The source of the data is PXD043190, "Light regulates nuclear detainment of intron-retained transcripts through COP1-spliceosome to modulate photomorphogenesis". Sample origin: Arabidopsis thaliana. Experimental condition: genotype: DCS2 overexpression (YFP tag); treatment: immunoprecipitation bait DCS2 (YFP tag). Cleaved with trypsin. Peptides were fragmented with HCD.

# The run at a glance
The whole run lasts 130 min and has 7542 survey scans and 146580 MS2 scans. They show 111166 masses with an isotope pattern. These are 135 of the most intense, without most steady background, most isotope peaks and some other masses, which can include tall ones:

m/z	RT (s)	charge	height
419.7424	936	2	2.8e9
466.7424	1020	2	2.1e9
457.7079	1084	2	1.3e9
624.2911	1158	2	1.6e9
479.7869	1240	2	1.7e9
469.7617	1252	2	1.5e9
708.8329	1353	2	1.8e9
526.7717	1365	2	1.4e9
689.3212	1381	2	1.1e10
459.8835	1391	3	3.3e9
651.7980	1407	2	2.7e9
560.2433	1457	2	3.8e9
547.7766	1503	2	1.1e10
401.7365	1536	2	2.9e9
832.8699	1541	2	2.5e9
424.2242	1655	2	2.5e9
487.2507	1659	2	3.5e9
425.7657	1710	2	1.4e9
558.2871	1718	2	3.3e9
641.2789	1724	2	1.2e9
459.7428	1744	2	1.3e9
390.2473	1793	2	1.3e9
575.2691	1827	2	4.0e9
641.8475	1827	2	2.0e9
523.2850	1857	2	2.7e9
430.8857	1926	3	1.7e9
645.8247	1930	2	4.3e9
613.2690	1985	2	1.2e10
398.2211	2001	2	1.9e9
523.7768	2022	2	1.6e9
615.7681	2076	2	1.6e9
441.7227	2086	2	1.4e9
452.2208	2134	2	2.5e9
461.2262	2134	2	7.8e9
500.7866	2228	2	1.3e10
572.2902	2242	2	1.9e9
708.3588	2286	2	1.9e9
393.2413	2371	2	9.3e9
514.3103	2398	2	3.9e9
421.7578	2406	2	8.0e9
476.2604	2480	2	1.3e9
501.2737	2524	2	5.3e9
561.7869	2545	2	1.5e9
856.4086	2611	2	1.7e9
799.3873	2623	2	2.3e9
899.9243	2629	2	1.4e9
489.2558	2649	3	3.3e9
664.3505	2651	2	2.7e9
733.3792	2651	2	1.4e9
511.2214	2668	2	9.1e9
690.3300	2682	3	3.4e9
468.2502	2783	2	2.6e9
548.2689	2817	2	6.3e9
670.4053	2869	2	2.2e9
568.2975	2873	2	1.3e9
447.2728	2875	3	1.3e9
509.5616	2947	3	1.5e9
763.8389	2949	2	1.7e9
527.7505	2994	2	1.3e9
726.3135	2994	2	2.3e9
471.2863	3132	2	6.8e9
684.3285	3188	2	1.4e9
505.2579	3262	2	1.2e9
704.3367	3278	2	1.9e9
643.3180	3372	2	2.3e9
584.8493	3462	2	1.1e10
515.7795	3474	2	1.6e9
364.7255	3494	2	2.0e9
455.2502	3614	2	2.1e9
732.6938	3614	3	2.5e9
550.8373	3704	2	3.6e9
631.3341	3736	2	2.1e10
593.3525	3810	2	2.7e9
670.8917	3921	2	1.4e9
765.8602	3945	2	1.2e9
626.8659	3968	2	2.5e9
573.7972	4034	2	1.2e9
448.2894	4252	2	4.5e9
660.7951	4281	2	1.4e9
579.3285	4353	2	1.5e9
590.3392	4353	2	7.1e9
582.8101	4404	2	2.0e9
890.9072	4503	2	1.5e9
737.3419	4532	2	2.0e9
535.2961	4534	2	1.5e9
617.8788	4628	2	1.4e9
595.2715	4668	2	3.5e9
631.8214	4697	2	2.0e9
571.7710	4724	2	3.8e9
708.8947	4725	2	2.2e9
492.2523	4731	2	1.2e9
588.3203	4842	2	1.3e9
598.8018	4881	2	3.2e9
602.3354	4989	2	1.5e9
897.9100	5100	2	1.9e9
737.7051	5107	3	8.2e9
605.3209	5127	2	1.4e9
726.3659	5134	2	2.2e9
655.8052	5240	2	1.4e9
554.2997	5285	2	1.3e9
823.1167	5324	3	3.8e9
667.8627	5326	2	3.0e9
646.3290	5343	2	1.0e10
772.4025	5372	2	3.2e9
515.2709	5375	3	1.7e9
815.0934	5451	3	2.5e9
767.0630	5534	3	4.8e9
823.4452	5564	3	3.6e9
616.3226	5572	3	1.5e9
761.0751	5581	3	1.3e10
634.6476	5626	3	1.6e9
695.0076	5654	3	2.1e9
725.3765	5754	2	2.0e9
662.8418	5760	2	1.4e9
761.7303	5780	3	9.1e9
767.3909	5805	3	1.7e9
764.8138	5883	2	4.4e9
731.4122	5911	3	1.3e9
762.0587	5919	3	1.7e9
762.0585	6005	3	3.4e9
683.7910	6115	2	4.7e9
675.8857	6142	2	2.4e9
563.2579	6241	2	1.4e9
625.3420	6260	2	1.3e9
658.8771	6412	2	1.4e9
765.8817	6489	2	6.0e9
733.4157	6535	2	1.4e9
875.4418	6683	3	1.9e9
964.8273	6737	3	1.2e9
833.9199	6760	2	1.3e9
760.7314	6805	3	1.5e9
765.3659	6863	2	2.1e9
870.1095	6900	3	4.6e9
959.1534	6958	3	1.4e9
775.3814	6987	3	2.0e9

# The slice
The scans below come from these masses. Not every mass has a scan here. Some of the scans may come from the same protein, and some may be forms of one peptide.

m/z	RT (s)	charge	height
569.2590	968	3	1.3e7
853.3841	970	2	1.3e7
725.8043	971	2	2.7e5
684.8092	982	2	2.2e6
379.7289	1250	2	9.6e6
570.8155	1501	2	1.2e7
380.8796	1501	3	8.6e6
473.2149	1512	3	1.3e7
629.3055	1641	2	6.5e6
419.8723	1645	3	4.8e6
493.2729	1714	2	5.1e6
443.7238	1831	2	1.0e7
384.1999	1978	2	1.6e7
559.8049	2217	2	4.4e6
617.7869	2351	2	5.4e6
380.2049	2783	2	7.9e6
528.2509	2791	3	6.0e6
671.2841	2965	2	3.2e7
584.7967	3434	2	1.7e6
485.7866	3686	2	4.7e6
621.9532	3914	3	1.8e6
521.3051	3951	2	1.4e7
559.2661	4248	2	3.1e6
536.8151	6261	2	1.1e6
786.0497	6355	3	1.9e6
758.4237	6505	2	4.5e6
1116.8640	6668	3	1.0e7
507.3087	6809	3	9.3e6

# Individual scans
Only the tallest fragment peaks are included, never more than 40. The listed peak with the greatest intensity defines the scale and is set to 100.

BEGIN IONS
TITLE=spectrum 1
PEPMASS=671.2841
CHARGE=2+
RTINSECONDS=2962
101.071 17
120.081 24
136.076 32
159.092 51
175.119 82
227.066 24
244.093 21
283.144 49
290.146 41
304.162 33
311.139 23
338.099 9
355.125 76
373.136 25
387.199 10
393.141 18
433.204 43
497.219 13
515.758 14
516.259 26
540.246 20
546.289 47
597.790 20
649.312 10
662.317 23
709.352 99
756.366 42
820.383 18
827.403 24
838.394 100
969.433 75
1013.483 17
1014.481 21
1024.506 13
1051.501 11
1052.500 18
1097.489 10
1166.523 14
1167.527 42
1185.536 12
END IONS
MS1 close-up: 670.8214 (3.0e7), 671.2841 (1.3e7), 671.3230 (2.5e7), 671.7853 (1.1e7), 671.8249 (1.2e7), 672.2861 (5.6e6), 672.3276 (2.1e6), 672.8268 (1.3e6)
Best candidate: EDQMEYIEER, probability 0.50; alternatively EDQMEYLEER, probability 0.50
Source protein: Heat shock protein 90-3 (HSP90-3, P51818) (or a close relative)
Assignments under the best match:
101.071	imm Q
136.076	imm Y
175.119	y1
227.066	b2-H2O
244.093	internal-DQ
304.162	y2
355.125	b3-H2O
373.136	b3
433.204	y3
540.246	y8-H2O(2+)
546.289	y4
709.352	y5
820.383	y6-H2O
838.394	y6
969.433	y7
1097.489	y8

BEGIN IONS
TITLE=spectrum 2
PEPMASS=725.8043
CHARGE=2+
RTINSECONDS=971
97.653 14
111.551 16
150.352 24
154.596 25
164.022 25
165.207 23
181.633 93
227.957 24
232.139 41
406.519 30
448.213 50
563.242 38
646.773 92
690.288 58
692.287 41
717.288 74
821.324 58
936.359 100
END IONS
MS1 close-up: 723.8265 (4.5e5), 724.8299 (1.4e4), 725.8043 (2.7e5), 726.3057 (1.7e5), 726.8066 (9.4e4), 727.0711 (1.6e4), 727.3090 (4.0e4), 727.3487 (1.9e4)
Best candidate: ASGGNKDEEDSEGR, probability 0.99
Source protein: Ankyrin repeat domain-containing protein 2A (AKR2A, Q9SAR5) (or a close relative)
Assignments:
232.139	y2
448.213	y4
563.242	y5
646.773	y12(2+)
690.288	y13(2+)
692.287	y6
717.288	parent-NH3(2+)
821.324	y7
936.359	y8

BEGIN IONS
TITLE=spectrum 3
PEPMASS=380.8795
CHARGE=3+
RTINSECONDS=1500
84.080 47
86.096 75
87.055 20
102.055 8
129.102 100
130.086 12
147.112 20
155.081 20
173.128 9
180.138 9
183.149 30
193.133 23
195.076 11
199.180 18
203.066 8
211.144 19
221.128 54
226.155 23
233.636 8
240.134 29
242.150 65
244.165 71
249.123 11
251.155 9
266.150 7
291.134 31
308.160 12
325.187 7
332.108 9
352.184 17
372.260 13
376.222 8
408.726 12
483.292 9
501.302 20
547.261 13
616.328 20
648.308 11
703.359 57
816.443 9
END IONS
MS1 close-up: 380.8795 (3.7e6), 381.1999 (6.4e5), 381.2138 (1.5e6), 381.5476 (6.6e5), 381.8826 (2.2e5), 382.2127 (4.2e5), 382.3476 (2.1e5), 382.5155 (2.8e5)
Best candidate: NPLLSDEKPK, probability 0.99
Source protein: Ankyrin repeat domain-containing protein 2A (AKR2A, Q9SAR5)
Assignments:
84.080	imm K-NH3
86.096	imm L/I
87.055	a1
102.055	imm E
129.102	y1-H2O
130.086	y1-NH3
147.112	y1
183.149	internal-PL-CO
195.076	b2-NH3
203.066	internal-SD
211.144	internal-PL
226.155	y2-H2O
242.150	y4-H2O(2+)
244.165	y2
251.155	y4(2+)
308.160	b3-NH3
325.187	b3
332.108	internal-SDE
352.184	y6(2+)
372.260	y3
408.726	y7(2+)
483.292	y4-H2O
501.302	y4
616.328	y5
703.359	y6
816.443	y7

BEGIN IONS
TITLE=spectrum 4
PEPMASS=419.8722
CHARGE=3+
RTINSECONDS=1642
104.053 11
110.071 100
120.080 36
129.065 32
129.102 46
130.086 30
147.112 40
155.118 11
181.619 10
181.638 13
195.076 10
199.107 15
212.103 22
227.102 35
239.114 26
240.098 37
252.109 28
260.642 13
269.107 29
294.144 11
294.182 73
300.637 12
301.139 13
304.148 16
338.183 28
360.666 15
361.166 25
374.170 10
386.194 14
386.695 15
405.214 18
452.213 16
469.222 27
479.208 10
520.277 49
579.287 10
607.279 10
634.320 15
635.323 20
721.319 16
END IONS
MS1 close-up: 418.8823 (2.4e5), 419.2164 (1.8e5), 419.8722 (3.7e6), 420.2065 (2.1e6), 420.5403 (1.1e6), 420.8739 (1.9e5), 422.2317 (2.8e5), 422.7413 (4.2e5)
Best candidate: QQVMHNPEFK, probability 0.99
Source protein: Ankyrin repeat domain-containing protein 2A (AKR2A, Q9SAR5)
Assignments:
104.053	imm M
110.071	imm H
120.080	imm F
129.102	y1-H2O
130.086	y1-NH3
147.112	y1
199.107	internal-PE-CO
212.103	internal-NP
227.102	internal-PE
239.114	b2-H2O
240.098	b2-NH3
252.109	internal-HN
260.642	y4(2+)
269.107	internal-MH
294.182	y2
338.183	b3-H2O
360.666	b6-H2O(2+)
374.170	internal-PEF
386.194	y6(2+)
405.214	y3-H2O
469.222	b4-H2O
520.277	y4
634.320	y5

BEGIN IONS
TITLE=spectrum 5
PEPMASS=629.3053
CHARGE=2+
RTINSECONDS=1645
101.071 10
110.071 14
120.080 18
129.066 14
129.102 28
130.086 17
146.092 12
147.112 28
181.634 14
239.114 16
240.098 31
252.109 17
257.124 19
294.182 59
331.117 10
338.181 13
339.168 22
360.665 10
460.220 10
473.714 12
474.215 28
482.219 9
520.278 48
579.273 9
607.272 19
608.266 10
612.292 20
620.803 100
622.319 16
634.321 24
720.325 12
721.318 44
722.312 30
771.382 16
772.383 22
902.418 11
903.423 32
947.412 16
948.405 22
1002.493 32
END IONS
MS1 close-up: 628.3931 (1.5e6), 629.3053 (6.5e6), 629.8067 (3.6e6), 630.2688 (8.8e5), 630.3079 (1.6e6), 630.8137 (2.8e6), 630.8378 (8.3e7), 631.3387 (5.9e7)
The same neutral mass as scan 4, in a different charge state and at about the same time. Recurring here: scan 4's y1, y2, y4 and y5.
Best candidate: QQVMHNPEFK, probability 0.99
Source protein: Ankyrin repeat domain-containing protein 2A (AKR2A, Q9SAR5)
Assignments:
101.071	a1
110.071	imm H
120.080	imm F
129.102	y1-H2O
130.086	y1-NH3
147.112	y1
239.114	b2-H2O
240.098	b2-NH3
252.109	internal-HN
257.124	b2
294.182	y2
338.181	b3-H2O
339.168	b3-NH3
360.665	b6-H2O(2+)
473.714	b8-H2O(2+)
482.219	internal-VMHN
520.278	y4
607.272	b5-NH3
620.803	parent-NH3(2+)
634.321	y5
720.325	b6-H2O
721.318	b6-NH3
771.382	y6
902.418	y7
947.412	b8-NH3

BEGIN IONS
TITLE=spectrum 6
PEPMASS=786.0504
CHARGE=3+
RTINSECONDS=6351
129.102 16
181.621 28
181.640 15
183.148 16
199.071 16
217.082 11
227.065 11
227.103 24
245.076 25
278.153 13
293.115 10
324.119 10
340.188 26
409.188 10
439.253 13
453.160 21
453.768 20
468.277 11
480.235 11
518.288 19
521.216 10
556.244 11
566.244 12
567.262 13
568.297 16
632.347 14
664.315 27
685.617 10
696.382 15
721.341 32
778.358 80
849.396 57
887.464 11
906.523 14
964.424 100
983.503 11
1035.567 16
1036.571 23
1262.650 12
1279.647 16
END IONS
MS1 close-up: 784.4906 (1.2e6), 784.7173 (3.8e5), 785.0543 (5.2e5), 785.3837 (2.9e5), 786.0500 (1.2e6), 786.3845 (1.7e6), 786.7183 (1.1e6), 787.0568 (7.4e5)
Best candidate: EDPELKPILDEIDAGGPSAMMK, probability 0.99
Source protein: Ankyrin repeat domain-containing protein 2A (AKR2A, Q9SAR5)
Assignments:
129.102	y1-H2O
217.082	a2
227.065	b2-H2O
227.103	internal-PE
245.076	b2
278.153	y2
324.119	b3-H2O
340.188	internal-PEL
409.188	y3
439.253	internal-PILD
453.160	b4-H2O
480.235	y4
518.288	b9(2+)
566.244	b5-H2O
567.262	y5
568.297	internal-PILDE
664.315	y6
721.341	y7
778.358	y8
849.396	y9
964.424	y10
1035.567	b9
1279.647	b11

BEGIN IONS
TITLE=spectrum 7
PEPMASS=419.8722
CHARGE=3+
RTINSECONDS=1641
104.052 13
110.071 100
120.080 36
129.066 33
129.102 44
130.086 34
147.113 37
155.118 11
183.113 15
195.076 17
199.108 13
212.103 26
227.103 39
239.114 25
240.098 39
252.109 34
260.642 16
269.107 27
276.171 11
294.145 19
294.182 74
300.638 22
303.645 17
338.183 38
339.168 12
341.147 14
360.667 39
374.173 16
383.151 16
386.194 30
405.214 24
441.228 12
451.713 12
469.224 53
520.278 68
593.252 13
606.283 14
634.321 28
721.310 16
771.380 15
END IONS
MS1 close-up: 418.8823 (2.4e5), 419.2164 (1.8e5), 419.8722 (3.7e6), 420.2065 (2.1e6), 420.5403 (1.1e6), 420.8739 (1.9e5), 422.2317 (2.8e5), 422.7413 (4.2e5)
Same precursor as scan 4 and at about the same time. Shared peaks include that scan's y1, y2, y4, y4(2+), y5 and y6(2+).
Best candidate: QQVMHNPEFK, probability 0.99
Source protein: Ankyrin repeat domain-containing protein 2A (AKR2A, Q9SAR5)
Assignments:
104.052	imm M
110.071	imm H
120.080	imm F
129.102	y1-H2O
130.086	y1-NH3
147.113	y1
199.108	internal-PE-CO
212.103	internal-NP
227.103	internal-PE
239.114	b2-H2O
240.098	b2-NH3
252.109	internal-HN
260.642	y4(2+)
269.107	internal-MH
276.171	y2-H2O
294.182	y2
303.645	b5-H2O(2+)
338.183	b3-H2O
339.168	b3-NH3
341.147	internal-NPE
360.667	b6-H2O(2+)
374.173	internal-PEF
383.151	internal-MHN
386.194	y6(2+)
405.214	y3-H2O
451.713	y7(2+)
469.224	b4-H2O
520.278	y4
606.283	b5-H2O
634.321	y5
721.310	b6-NH3
771.380	y6

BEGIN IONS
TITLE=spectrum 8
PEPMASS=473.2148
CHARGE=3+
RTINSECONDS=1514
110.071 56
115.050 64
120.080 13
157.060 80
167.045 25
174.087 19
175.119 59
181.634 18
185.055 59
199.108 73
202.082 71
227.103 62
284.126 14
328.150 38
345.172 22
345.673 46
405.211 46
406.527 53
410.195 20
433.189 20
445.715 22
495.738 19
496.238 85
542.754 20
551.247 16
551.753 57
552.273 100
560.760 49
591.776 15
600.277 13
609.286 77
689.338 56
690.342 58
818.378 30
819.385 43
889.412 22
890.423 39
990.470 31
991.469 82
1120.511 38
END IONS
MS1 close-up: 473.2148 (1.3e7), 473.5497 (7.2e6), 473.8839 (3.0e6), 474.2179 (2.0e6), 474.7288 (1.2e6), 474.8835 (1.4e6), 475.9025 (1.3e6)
Best candidate: SNPETAEHFTER, probability 0.99
Source protein: Ankyrin repeat domain-containing protein 2A (AKR2A, Q9SAR5)
Assignments:
110.071	imm H
120.080	imm F
174.087	a2
175.119	y1
185.055	b2-NH3
202.082	b2
328.150	internal-PET
345.172	y5(2+)
405.211	y3
495.738	y8(2+)
551.247	y9-H2O(2+)
551.753	y9-NH3(2+)
552.273	y4
600.277	y10-NH3(2+)
689.338	y5
818.378	y6
889.412	y7
990.470	y8

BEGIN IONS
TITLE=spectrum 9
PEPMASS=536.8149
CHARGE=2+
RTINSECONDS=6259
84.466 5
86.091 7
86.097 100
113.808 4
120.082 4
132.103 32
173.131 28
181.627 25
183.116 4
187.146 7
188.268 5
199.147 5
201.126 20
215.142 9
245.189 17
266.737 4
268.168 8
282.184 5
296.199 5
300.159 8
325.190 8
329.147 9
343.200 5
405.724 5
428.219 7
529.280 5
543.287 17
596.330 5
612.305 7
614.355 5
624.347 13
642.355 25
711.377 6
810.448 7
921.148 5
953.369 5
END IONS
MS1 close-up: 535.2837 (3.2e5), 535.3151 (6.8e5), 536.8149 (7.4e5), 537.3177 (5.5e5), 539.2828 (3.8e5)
Best candidate: LTQAEVVSLL, probability 0.99
Source protein: Fasciclin-like arabinogalactan protein 8 (FLA8, O22126) (or a close relative)
Assignments:
86.097	imm L/I
132.103	y1
173.131	internal-SL-CO
183.116	internal-SL-H2O
187.146	a2
199.147	internal-VV
201.126	internal-SL
215.142	b2
245.189	y2
300.159	internal-AEV
325.190	b3-H2O
329.147	internal-QAE
343.200	b3
428.219	internal-QAEV
543.287	b5
614.355	a6
624.347	b6-H2O
642.355	b6
810.448	b8-H2O

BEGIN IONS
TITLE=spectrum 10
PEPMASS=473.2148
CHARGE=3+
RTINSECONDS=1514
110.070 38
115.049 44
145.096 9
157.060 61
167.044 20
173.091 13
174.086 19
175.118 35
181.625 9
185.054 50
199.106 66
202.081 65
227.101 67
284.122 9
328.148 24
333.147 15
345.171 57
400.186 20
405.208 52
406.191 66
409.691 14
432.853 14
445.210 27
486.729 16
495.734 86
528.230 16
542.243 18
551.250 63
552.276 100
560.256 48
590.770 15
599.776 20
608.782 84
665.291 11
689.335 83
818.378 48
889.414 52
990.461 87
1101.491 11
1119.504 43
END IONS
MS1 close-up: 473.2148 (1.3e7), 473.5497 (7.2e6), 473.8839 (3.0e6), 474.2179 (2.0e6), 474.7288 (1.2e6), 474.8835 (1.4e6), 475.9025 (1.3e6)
Same precursor as scan 8 and at about the same time. Shared peaks include that scan's y3, y4, y5, y5(2+), y6, y7, y8 and y8(2+).
Best candidate: SNPETAEHFTER, probability 0.99
Source protein: Ankyrin repeat domain-containing protein 2A (AKR2A, Q9SAR5)
Assignments:
110.070	imm H
145.096	internal-TA-CO
173.091	internal-TA
174.086	a2
175.118	y1
185.054	b2-NH3
199.106	internal-PE-CO
202.081	b2
227.101	internal-PE
328.148	internal-PET
345.171	y5(2+)
405.208	y3
406.191	y10(3+)
409.691	y6(2+)
445.210	y7(2+)
486.729	y8-H2O(2+)
495.734	y8(2+)
528.230	internal-PETAE
551.250	y9-H2O(2+)
552.276	y4
560.256	y9(2+)
599.776	y10-H2O(2+)
608.782	y10(2+)
665.291	internal-PETAEH
689.335	y5
818.378	y6
889.414	y7
990.461	y8
1101.491	y9-H2O
1119.504	y9

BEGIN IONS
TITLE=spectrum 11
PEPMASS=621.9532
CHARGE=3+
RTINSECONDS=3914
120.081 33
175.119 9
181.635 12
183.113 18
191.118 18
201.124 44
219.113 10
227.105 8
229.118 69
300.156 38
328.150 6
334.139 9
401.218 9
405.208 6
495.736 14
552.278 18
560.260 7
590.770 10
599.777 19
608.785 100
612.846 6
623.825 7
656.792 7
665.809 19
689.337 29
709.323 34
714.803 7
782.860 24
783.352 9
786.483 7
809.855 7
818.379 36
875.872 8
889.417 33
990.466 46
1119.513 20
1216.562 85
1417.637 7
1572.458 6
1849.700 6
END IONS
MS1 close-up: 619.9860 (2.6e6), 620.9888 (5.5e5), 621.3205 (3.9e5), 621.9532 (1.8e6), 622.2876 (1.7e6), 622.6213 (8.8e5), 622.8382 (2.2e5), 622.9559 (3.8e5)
Against scan 8, this peptide measures about 446.22 Da heavier. The peaks in common include that scan's y1, y3, y4, y5, y6, y7, y8 and y8(2+).
Best candidate: LDAFSNPETAEHFTER, probability 0.99
Source protein: Ankyrin repeat domain-containing protein 2A (AKR2A, Q9SAR5)
Assignments:
120.081	imm F
175.119	y1
191.118	internal-AF-CO
201.124	a2
219.113	internal-AF
227.105	internal-PE
229.118	b2
300.156	b3
328.150	internal-PET
334.139	internal-DAF
405.208	y3
495.736	y8(2+)
552.278	y4
560.260	y9(2+)
599.777	y10-H2O(2+)
608.785	y10(2+)
656.792	b12(2+)
665.809	y11(2+)
689.337	y5
709.323	y12(2+)
782.860	y13(2+)
809.855	y14-NH3(2+)
818.379	y6
889.417	y7
990.466	y8
1119.513	y9
1216.562	y10
1417.637	y12

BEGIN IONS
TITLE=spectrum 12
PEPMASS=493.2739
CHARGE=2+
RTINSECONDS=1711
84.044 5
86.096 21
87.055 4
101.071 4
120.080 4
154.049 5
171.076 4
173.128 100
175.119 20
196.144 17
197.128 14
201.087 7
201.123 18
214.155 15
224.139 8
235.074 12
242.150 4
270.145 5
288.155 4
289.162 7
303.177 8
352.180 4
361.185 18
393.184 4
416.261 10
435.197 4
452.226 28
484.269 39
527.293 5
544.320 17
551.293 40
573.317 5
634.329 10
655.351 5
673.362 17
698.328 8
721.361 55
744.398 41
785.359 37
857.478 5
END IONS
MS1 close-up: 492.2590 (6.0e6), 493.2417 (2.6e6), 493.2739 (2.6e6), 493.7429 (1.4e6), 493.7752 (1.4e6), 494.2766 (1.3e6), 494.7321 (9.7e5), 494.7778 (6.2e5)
Best candidate: QLAEQLQR, probability 0.99
Source protein: Ankyrin repeat domain-containing protein 2A (AKR2A, Q9SAR5) (or a close relative)
Assignments:
84.044	imm E-H2O
86.096	imm L/I
101.071	a1
175.119	y1
214.155	a2
224.139	b2-H2O
242.150	b2
303.177	y2
416.261	y3
484.269	parent-H2O(2+)
527.293	y4-NH3
544.320	y4
655.351	y5-H2O
673.362	y5
744.398	y6
857.478	y7

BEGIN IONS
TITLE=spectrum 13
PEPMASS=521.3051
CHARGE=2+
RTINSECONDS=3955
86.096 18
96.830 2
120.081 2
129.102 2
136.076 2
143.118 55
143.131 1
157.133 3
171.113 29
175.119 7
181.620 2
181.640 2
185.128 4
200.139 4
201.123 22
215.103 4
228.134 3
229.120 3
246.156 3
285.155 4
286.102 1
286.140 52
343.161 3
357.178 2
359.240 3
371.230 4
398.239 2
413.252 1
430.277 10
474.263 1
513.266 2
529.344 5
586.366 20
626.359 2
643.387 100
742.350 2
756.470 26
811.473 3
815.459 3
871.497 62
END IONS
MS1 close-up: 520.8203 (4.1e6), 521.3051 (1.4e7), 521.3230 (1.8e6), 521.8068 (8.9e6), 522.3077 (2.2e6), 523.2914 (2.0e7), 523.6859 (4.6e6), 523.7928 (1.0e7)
Best candidate: AVDIGGVAIAR, probability 0.99
Source protein: Phenylalanine--tRNA ligase, chloroplastic/mitochondrial (At3g58140, Q94K73)
Assignments:
86.096	imm L/I
143.118	a2
157.133	internal-AI-CO
171.113	b2
175.119	y1
185.128	internal-AI
201.123	internal-DI-CO
215.103	internal-VD
228.134	internal-IGG
229.120	internal-DI
246.156	y2
285.155	internal-GGVA
286.140	b3
343.161	internal-DIGG
359.240	y3
413.252	y4-NH3
430.277	y4
513.266	b6
529.344	y5
586.366	y6
626.359	y7-NH3
643.387	y7
756.470	y8
871.497	y9

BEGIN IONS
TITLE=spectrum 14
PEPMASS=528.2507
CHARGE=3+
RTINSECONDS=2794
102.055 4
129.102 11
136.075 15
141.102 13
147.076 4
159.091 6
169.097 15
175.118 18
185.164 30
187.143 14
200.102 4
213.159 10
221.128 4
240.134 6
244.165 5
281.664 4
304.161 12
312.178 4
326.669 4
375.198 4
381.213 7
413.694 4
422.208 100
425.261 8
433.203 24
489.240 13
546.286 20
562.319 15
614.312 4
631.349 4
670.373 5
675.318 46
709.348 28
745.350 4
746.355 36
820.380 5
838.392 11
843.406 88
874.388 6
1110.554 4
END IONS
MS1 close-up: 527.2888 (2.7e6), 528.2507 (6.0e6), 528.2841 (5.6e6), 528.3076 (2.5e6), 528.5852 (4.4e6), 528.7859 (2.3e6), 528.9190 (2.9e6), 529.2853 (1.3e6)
Best candidate: LKEDQMEYIEER, probability 0.50; alternatively LKEDQMEYLEER, probability 0.50
Source protein: Heat shock protein 90-3 (HSP90-3, P51818) (or a close relative)
Assignments under the best match:
102.055	imm E
136.075	imm Y
175.118	y1
304.161	y2
433.203	y3
546.286	y4
614.312	b5
709.348	y5
745.350	b6
820.380	y6-H2O
838.392	y6
874.388	b7

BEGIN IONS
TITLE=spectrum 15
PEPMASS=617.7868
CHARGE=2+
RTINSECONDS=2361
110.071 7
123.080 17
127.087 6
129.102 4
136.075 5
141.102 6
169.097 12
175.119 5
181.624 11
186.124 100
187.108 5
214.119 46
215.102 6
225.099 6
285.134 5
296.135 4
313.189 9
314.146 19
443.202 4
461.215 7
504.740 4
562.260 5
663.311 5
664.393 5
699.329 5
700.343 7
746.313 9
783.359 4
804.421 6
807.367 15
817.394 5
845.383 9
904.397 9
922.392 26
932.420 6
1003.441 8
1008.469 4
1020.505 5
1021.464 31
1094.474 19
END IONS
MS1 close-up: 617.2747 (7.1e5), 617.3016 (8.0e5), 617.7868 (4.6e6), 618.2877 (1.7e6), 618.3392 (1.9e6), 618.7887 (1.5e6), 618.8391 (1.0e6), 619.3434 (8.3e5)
Best candidate: NVVDGSTTFHSA, probability 0.99
Source protein: Pectinesterase/pectinesterase inhibitor 3 (PME3, O49006) (or a close relative)
Assignments:
110.071	imm H
186.124	a2
187.108	internal-VD-CO
214.119	b2
215.102	internal-VD
225.099	internal-HS
285.134	internal-FH
296.135	y3-H2O
313.189	b3
314.146	y3
443.202	y4-H2O
461.215	y4
562.260	y5
663.311	y6
807.367	y8
904.397	b9-NH3
922.392	y9
1003.441	y10-H2O
1021.464	y10

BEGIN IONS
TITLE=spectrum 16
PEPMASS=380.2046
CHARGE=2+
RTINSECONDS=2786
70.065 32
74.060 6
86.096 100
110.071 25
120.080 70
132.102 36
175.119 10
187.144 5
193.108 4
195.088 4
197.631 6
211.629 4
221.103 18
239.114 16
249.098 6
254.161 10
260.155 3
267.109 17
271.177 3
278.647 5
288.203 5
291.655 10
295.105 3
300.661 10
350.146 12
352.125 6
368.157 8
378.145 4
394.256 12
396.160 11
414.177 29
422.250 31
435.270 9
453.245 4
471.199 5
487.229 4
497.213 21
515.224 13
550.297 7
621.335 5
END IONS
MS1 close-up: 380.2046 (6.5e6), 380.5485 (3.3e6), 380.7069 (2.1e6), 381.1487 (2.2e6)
Best candidate: unidentified

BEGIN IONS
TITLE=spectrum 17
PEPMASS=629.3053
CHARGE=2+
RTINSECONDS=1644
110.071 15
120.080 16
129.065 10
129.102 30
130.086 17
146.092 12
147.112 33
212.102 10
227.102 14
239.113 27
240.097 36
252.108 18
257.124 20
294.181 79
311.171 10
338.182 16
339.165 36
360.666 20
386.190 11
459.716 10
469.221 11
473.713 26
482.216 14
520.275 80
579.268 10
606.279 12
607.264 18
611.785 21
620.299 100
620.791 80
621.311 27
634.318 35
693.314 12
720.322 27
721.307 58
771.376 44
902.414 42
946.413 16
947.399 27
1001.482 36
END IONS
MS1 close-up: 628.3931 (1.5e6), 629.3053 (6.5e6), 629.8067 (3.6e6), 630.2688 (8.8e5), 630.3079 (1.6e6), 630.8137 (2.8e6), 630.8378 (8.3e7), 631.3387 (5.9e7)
The same precursor as scan 5 and at about the same time. Shared peaks include scan 5's b2, y1, y2, y4, y5, y6 and y7.
Best candidate: QQVMHNPEFK, probability 0.99
Source protein: Ankyrin repeat domain-containing protein 2A (AKR2A, Q9SAR5)
Assignments:
110.071	imm H
120.080	imm F
129.102	y1-H2O
130.086	y1-NH3
147.112	y1
212.102	internal-NP
227.102	internal-PE
239.113	b2-H2O
240.097	b2-NH3
252.108	internal-HN
257.124	b2
294.181	y2
338.182	b3-H2O
339.165	b3-NH3
360.666	b6-H2O(2+)
386.190	y6(2+)
469.221	b4-H2O
473.713	b8-H2O(2+)
482.216	internal-VMHN
520.275	y4
606.279	b5-H2O
607.264	b5-NH3
620.299	parent-H2O(2+)
620.791	parent-NH3(2+)
634.318	y5
720.322	b6-H2O
721.307	b6-NH3
771.376	y6
902.414	y7
946.413	b8-H2O
947.399	b8-NH3
1001.482	y8

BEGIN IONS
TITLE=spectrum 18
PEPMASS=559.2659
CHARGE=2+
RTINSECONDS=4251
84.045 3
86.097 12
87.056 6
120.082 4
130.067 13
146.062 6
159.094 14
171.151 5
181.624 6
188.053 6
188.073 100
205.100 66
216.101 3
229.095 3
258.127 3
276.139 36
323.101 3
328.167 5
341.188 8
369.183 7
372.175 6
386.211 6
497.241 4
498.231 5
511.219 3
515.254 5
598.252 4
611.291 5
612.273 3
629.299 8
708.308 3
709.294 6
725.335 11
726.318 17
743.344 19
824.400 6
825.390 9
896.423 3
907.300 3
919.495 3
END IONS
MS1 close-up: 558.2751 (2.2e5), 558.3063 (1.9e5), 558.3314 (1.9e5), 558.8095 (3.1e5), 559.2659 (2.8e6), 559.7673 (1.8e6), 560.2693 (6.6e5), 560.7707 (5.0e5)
Best candidate: QSGLENNVAW, probability 0.99
Source protein: Phenylalanine--tRNA ligase, chloroplastic/mitochondrial (At3g58140, Q94K73)
Assignments:
84.045	imm E-H2O
86.097	imm L/I
87.056	imm N
159.094	imm W
205.100	y1
216.101	b2
229.095	internal-NN
258.127	y2-H2O
276.139	y2
328.167	internal-NNV
369.183	b4-NH3
386.211	b4
497.241	b5-H2O
498.231	b5-NH3
515.254	b5
611.291	b6-H2O
612.273	b6-NH3
629.299	b6
725.335	b7-H2O
726.318	b7-NH3
743.344	b7
824.400	b8-H2O
825.390	b8-NH3
896.423	b9-NH3

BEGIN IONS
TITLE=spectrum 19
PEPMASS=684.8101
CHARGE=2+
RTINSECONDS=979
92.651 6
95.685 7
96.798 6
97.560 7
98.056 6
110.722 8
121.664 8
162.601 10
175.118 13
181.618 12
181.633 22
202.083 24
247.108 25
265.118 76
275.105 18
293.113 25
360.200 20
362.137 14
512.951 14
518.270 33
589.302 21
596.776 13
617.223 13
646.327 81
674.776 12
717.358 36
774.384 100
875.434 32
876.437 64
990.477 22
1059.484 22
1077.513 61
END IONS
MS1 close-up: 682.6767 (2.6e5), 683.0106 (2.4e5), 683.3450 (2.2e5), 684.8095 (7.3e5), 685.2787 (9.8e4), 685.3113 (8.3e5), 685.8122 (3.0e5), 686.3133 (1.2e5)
Best candidate: EYSNTGAGAGTANR, probability 0.99
Source protein: Pectinesterase/pectinesterase inhibitor 3 (PME3, O49006)
Assignments:
175.118	y1
202.083	internal-SN
265.118	a2
275.105	b2-H2O
293.113	b2
360.200	y3
362.137	b3-H2O
518.270	y5
589.302	y6
646.327	y7
717.358	y8
774.384	y9
875.434	y10
1059.484	y12-NH3

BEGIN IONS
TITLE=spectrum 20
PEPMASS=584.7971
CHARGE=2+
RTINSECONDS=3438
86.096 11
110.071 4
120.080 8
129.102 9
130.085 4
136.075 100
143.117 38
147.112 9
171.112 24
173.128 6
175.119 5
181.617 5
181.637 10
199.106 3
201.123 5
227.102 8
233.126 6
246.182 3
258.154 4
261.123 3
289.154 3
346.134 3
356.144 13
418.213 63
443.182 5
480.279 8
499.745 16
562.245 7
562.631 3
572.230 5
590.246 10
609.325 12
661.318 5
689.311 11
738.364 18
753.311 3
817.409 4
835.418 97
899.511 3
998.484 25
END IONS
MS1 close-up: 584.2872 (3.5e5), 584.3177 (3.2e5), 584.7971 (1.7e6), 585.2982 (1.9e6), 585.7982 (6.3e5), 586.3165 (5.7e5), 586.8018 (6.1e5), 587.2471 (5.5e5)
Best candidate: AVYPEESFVK, probability 0.99
Source protein: Mitotic spindle checkpoint protein MAD2 (MAD2, Q9LU93)
Assignments:
120.080	imm F
129.102	y1-H2O
130.085	y1-NH3
136.075	imm Y
143.117	a2
147.112	y1
171.112	b2
199.106	internal-PE-CO
227.102	internal-PE
233.126	internal-YP-CO
246.182	y2
261.123	internal-YP
356.144	internal-PEE
418.213	y7(2+)
480.279	y4
499.745	y8(2+)
590.246	internal-PEESF
609.325	y5
661.318	a6
689.311	b6
738.364	y6
817.409	y7-H2O
835.418	y7
998.484	y8

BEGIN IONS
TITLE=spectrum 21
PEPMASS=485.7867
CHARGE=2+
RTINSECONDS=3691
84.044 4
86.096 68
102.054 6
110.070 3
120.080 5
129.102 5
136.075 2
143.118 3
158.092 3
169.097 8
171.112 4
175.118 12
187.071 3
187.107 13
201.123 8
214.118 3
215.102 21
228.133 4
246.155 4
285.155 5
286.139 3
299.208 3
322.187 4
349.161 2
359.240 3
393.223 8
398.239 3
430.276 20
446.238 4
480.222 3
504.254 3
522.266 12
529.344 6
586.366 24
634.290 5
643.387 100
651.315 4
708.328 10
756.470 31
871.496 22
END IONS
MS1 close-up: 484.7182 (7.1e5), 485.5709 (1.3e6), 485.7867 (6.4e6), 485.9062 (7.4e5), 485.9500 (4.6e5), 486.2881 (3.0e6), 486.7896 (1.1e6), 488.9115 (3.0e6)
Relative to scan 13, this peptide measures about 71.04 Da lighter. The peaks in common include that scan's y2, y3, y4, y5, y6, y7, y8 and y9. Moved by the same mass: scan 13's b3 to 215.102 (b2 here).
Best candidate: VDIGGVAIAR, probability 0.99
Source protein: Phenylalanine--tRNA ligase, chloroplastic/mitochondrial (At3g58140, Q94K73)
Assignments:
86.096	imm L/I
143.118	internal-IG-CO
158.092	y1-NH3
171.112	internal-IG
175.118	y1
187.107	a2
214.118	internal-GGV
215.102	b2
228.133	internal-IGG
246.155	y2
285.155	internal-GGVA
286.139	internal-DIG
359.240	y3
430.276	y4
529.344	y5
586.366	y6
643.387	y7
756.470	y8
871.496	y9

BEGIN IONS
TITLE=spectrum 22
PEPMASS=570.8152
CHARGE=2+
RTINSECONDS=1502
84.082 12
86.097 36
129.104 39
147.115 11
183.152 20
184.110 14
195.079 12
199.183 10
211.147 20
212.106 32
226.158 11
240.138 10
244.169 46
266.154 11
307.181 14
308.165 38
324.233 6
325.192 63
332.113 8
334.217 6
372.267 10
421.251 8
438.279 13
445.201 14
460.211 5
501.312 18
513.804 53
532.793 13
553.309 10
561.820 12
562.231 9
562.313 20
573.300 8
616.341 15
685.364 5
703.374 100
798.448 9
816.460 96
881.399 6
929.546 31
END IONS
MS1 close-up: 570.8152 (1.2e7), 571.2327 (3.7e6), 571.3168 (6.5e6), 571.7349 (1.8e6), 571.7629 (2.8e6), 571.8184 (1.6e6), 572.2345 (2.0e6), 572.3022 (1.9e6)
Same neutral mass as scan 3, in a different charge state and at about the same time. Shared peaks include that scan's b3, y1, y2, y3, y4, y5, y6 and y7.
Best candidate: NPLLSDEKPK, probability 0.99
Source protein: Ankyrin repeat domain-containing protein 2A (AKR2A, Q9SAR5)
Assignments:
84.082	imm K-NH3
86.097	imm L/I
129.104	y1-H2O
147.115	y1
183.152	internal-PL-CO
184.110	a2
195.079	b2-NH3
211.147	internal-PL
212.106	b2
226.158	y2-H2O
244.169	y2
307.181	b3-H2O
308.165	b3-NH3
324.233	internal-PLL
325.192	b3
332.113	internal-SDE
372.267	y3
421.251	b4-NH3
438.279	b4
445.201	internal-LSDE
460.211	internal-SDEK
501.312	y4
513.804	y9(2+)
561.820	parent-H2O(2+)
562.313	parent-NH3(2+)
616.341	y5
685.364	y6-H2O
703.374	y6
798.448	y7-H2O
816.460	y7
929.546	y8

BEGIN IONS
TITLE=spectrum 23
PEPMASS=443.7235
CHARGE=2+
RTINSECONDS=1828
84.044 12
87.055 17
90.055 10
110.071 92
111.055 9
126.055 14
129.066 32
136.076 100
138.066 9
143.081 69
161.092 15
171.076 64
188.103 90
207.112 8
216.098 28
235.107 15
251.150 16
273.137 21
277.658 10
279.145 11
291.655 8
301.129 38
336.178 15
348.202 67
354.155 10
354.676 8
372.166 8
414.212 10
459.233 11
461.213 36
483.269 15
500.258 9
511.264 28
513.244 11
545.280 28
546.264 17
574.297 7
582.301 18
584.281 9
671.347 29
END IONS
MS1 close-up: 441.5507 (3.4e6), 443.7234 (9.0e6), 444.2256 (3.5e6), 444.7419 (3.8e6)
Best candidate: NTPLHYAA, probability 0.98
Source protein: Ankyrin repeat domain-containing protein 2A (AKR2A, Q9SAR5) (or a close relative)
Assignments:
87.055	a1
90.055	y1
110.071	imm H
136.076	imm Y
143.081	y2-H2O
161.092	y2
188.103	a2
207.112	internal-YA-CO
216.098	b2
235.107	internal-YA
251.150	internal-LH
301.129	internal-HY
336.178	y6(2+)
348.202	internal-PLH
354.676	b6-H2O(2+)
372.166	internal-HYA
414.212	internal-LHY
461.213	y4
511.264	internal-PLHY
545.280	b5-H2O
546.264	b5-NH3
574.297	y5
582.301	internal-PLHYA
671.347	y6

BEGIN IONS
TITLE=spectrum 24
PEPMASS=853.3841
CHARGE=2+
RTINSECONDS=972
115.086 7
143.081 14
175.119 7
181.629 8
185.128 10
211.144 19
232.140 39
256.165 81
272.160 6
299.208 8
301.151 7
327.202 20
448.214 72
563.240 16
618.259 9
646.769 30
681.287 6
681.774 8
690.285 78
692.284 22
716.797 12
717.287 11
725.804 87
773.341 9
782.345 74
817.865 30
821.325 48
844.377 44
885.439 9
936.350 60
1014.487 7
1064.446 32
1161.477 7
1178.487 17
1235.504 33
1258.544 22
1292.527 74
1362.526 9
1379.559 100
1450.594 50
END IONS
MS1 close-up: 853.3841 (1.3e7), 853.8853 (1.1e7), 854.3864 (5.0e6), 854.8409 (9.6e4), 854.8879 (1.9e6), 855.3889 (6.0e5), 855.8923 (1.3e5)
Relative to scan 2, this peptide measures about 255.16 Da heavier. Recurring here: that scan's y2, y4, y5, y6, y7, y8, y12(2+) and y13(2+).
Best candidate: AALASGGNKDEEDSEGR, probability 0.99
Source protein: Ankyrin repeat domain-containing protein 2A (AKR2A, Q9SAR5) (or a close relative)
Assignments:
115.086	a2
143.081	b2
175.119	y1
185.128	internal-AL
232.140	y2
256.165	b3
272.160	internal-LAS
299.208	a4
327.202	b4
448.214	y4
563.240	y5
618.259	y11(2+)
646.769	y12(2+)
681.287	y13-H2O(2+)
681.774	y13-NH3(2+)
690.285	y13(2+)
692.284	y6
716.797	y14-H2O(2+)
717.287	y14-NH3(2+)
725.804	y14(2+)
773.341	y15-H2O(2+)
782.345	y15(2+)
817.865	y16(2+)
821.325	y7
844.377	parent-H2O(2+)
885.439	b10
936.350	y8
1014.487	b11
1064.446	y9
1178.487	y10
1235.504	y11
1258.544	b13
1292.527	y12
1362.526	y13-NH3
1379.559	y13
1450.594	y14

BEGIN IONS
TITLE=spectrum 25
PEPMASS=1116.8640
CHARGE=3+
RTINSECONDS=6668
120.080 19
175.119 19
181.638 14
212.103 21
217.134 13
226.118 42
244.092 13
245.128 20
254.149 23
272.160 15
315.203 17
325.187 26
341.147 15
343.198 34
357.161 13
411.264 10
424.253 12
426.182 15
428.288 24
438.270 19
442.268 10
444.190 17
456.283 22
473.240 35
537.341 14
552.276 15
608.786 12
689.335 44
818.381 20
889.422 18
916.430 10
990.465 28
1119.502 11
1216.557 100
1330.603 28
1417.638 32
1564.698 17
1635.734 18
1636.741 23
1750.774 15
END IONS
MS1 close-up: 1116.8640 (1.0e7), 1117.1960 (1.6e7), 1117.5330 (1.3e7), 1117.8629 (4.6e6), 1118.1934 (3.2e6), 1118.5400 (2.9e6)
Relative to scan 11, this peptide measures about 1484.73 Da heavier. The peaks in common include that scan's y5, y6, y7, y8, y9, y10, y10(2+) and y12.
Best candidate: LGTALVQDPQMSPFLDAFSNPETAEHFTER, probability 0.99
Source protein: Ankyrin repeat domain-containing protein 2A (AKR2A, Q9SAR5)
Assignments:
120.080	imm F
175.119	y1
212.103	internal-NP
217.134	internal-PF-CO
226.118	internal-PQ
244.092	internal-QD
245.128	internal-PF
254.149	b3-H2O
272.160	b3
315.203	a4
325.187	b4-H2O
341.147	internal-QDP
343.198	b4
357.161	internal-PQM
428.288	a5
438.270	b5-H2O
444.190	internal-PQMS
456.283	b5
473.240	internal-PFLD
537.341	b6-H2O
552.276	y4
608.786	y10(2+)
689.335	y5
818.381	y6
889.422	y7
990.465	y8
1119.502	y9
1216.557	y10
1330.603	y11
1417.638	y12
1564.698	y13
1635.734	y14
1636.741	y14 isotope
1750.774	y15

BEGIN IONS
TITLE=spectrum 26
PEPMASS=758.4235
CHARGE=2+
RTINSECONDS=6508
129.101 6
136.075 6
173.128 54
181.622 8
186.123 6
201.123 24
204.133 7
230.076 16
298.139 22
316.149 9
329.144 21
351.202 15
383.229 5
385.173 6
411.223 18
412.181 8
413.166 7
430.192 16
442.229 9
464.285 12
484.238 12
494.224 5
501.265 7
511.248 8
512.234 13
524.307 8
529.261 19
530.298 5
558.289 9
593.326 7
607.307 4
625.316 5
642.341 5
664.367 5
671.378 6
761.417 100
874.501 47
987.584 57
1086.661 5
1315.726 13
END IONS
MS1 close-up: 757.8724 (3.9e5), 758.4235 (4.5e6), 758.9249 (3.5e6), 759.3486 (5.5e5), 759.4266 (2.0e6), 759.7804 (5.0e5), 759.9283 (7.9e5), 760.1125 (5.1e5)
Best candidate: TVDNVLLPAELFGK, probability 0.99
Source protein: Fasciclin-like arabinogalactan protein 8 (FLA8, O22126) (or a close relative)
Assignments:
129.101	y1-H2O
173.128	a2
186.123	y2-H2O
201.123	b2
204.133	y2
230.076	internal-DN
298.139	b3-H2O
316.149	b3
329.144	internal-VDN
351.202	y3
411.223	internal-LPAE
412.181	b4-H2O
413.166	b4-NH3
430.192	b4
442.229	internal-DNVL
464.285	y4
501.265	a5
511.248	b5-H2O
512.234	b5-NH3
529.261	b5
558.289	internal-PAELF
593.326	y5
625.316	b6-NH3
642.341	b6
664.367	y6
761.417	y7
874.501	y8
987.584	y9
1086.661	y10
1315.726	y12

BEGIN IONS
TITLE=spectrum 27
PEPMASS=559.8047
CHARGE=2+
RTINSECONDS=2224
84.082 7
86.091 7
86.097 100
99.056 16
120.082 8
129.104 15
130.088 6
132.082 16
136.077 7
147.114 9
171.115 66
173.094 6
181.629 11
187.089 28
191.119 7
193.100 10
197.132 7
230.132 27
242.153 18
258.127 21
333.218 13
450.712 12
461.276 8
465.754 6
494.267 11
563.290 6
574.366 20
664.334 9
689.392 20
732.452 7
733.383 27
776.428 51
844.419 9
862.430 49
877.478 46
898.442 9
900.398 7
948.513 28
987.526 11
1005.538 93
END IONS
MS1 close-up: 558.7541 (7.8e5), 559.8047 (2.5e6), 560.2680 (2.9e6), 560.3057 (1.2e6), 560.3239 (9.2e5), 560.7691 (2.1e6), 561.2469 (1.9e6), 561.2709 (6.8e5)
Best candidate: IGATSDLQSVK, probability 0.99
Source protein: Pectinesterase/pectinesterase inhibitor 3 (PME3, O49006)
Assignments:
84.082	imm K-NH3
86.097	imm L/I
129.104	y1-H2O
130.088	y1-NH3
147.114	y1
171.115	b2
173.094	internal-AT
242.153	b3
333.218	y3
461.276	y4
465.754	y9-H2O(2+)
494.267	y10-H2O(2+)
574.366	y5
689.392	y6
776.428	y7
877.478	y8
948.513	y9
987.526	y10-H2O
1005.538	y10

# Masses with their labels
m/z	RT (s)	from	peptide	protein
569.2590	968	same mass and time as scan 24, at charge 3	AALASGGNKDEEDSEGR	AKR2A (or a close relative)
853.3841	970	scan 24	AALASGGNKDEEDSEGR	AKR2A (or a close relative)
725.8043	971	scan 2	ASGGNKDEEDSEGR	AKR2A (or a close relative)
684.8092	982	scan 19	EYSNTGAGAGTANR	PME3
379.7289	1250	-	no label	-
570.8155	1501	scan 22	NPLLSDEKPK	AKR2A
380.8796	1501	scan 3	NPLLSDEKPK	AKR2A
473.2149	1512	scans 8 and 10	SNPETAEHFTER	AKR2A
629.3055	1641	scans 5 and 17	QQVMHNPEFK	AKR2A
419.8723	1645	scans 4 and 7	QQVMHNPEFK	AKR2A
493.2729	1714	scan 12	QLAEQLQR	AKR2A (or a close relative)
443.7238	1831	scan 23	NTPLHYAA	AKR2A (or a close relative)
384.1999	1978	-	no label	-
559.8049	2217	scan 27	IGATSDLQSVK	PME3
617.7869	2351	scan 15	NVVDGSTTFHSA	PME3 (or a close relative)
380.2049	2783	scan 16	no label	-
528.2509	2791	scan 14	LKEDQMEYIEER (I or L uncertain)	HSP90-3 (or a close relative)
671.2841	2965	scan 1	EDQMEYIEER (I or L uncertain)	HSP90-3 (or a close relative)
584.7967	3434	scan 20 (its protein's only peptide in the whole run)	AVYPEESFVK	MAD2 (rests on one peptide)
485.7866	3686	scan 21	VDIGGVAIAR	At3g58140
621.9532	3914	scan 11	LDAFSNPETAEHFTER	AKR2A
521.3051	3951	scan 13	AVDIGGVAIAR	At3g58140
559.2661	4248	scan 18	QSGLENNVAW	At3g58140
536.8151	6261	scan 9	LTQAEVVSLL	FLA8 (or a close relative)
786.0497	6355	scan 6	EDPELKPILDEIDAGGPSAMMK	AKR2A
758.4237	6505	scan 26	TVDNVLLPAELFGK	FLA8 (or a close relative)
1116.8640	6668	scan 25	LGTALVQDPQMSPFLDAFSNPETAEHFTER	AKR2A
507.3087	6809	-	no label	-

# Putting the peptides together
- Scans 1 and 14: 2 peptides of Heat shock protein 90-3 (HSP90-3, P51818). These scans cover residues 178-189 of its 699 residues. Each could also come from a close relative.
- Scans 2, 3, 4, 5, 6, 7, 8, 10, 11, 12, 17, 22, 23, 24 and 25: 10 peptides of Ankyrin repeat domain-containing protein 2A (AKR2A, Q9SAR5). These scans cover residues 8-17, 76-83, 107-116, 122-151, 157-178, 236-252 and 285-292 of its 342 residues. 4 of the peptides could also come from a close relative.
- Scans 9 and 26: 2 peptides of Fasciclin-like arabinogalactan protein 8 (FLA8, O22126). These scans cover residues 244-253 and 321-334 of its 420 residues. Each could also come from a close relative.
- Scans 13, 18 and 21: 3 peptides of Phenylalanine--tRNA ligase, chloroplastic/mitochondrial (At3g58140, Q94K73). These scans cover residues 54-64 and 283-292 of its 429 residues.
- Scans 15, 19 and 27: 3 peptides of Pectinesterase/pectinesterase inhibitor 3 (PME3, O49006). These scans cover residues 349-360, 479-489 and 538-551 of its 592 residues. 1 of the peptides could also come from a close relative.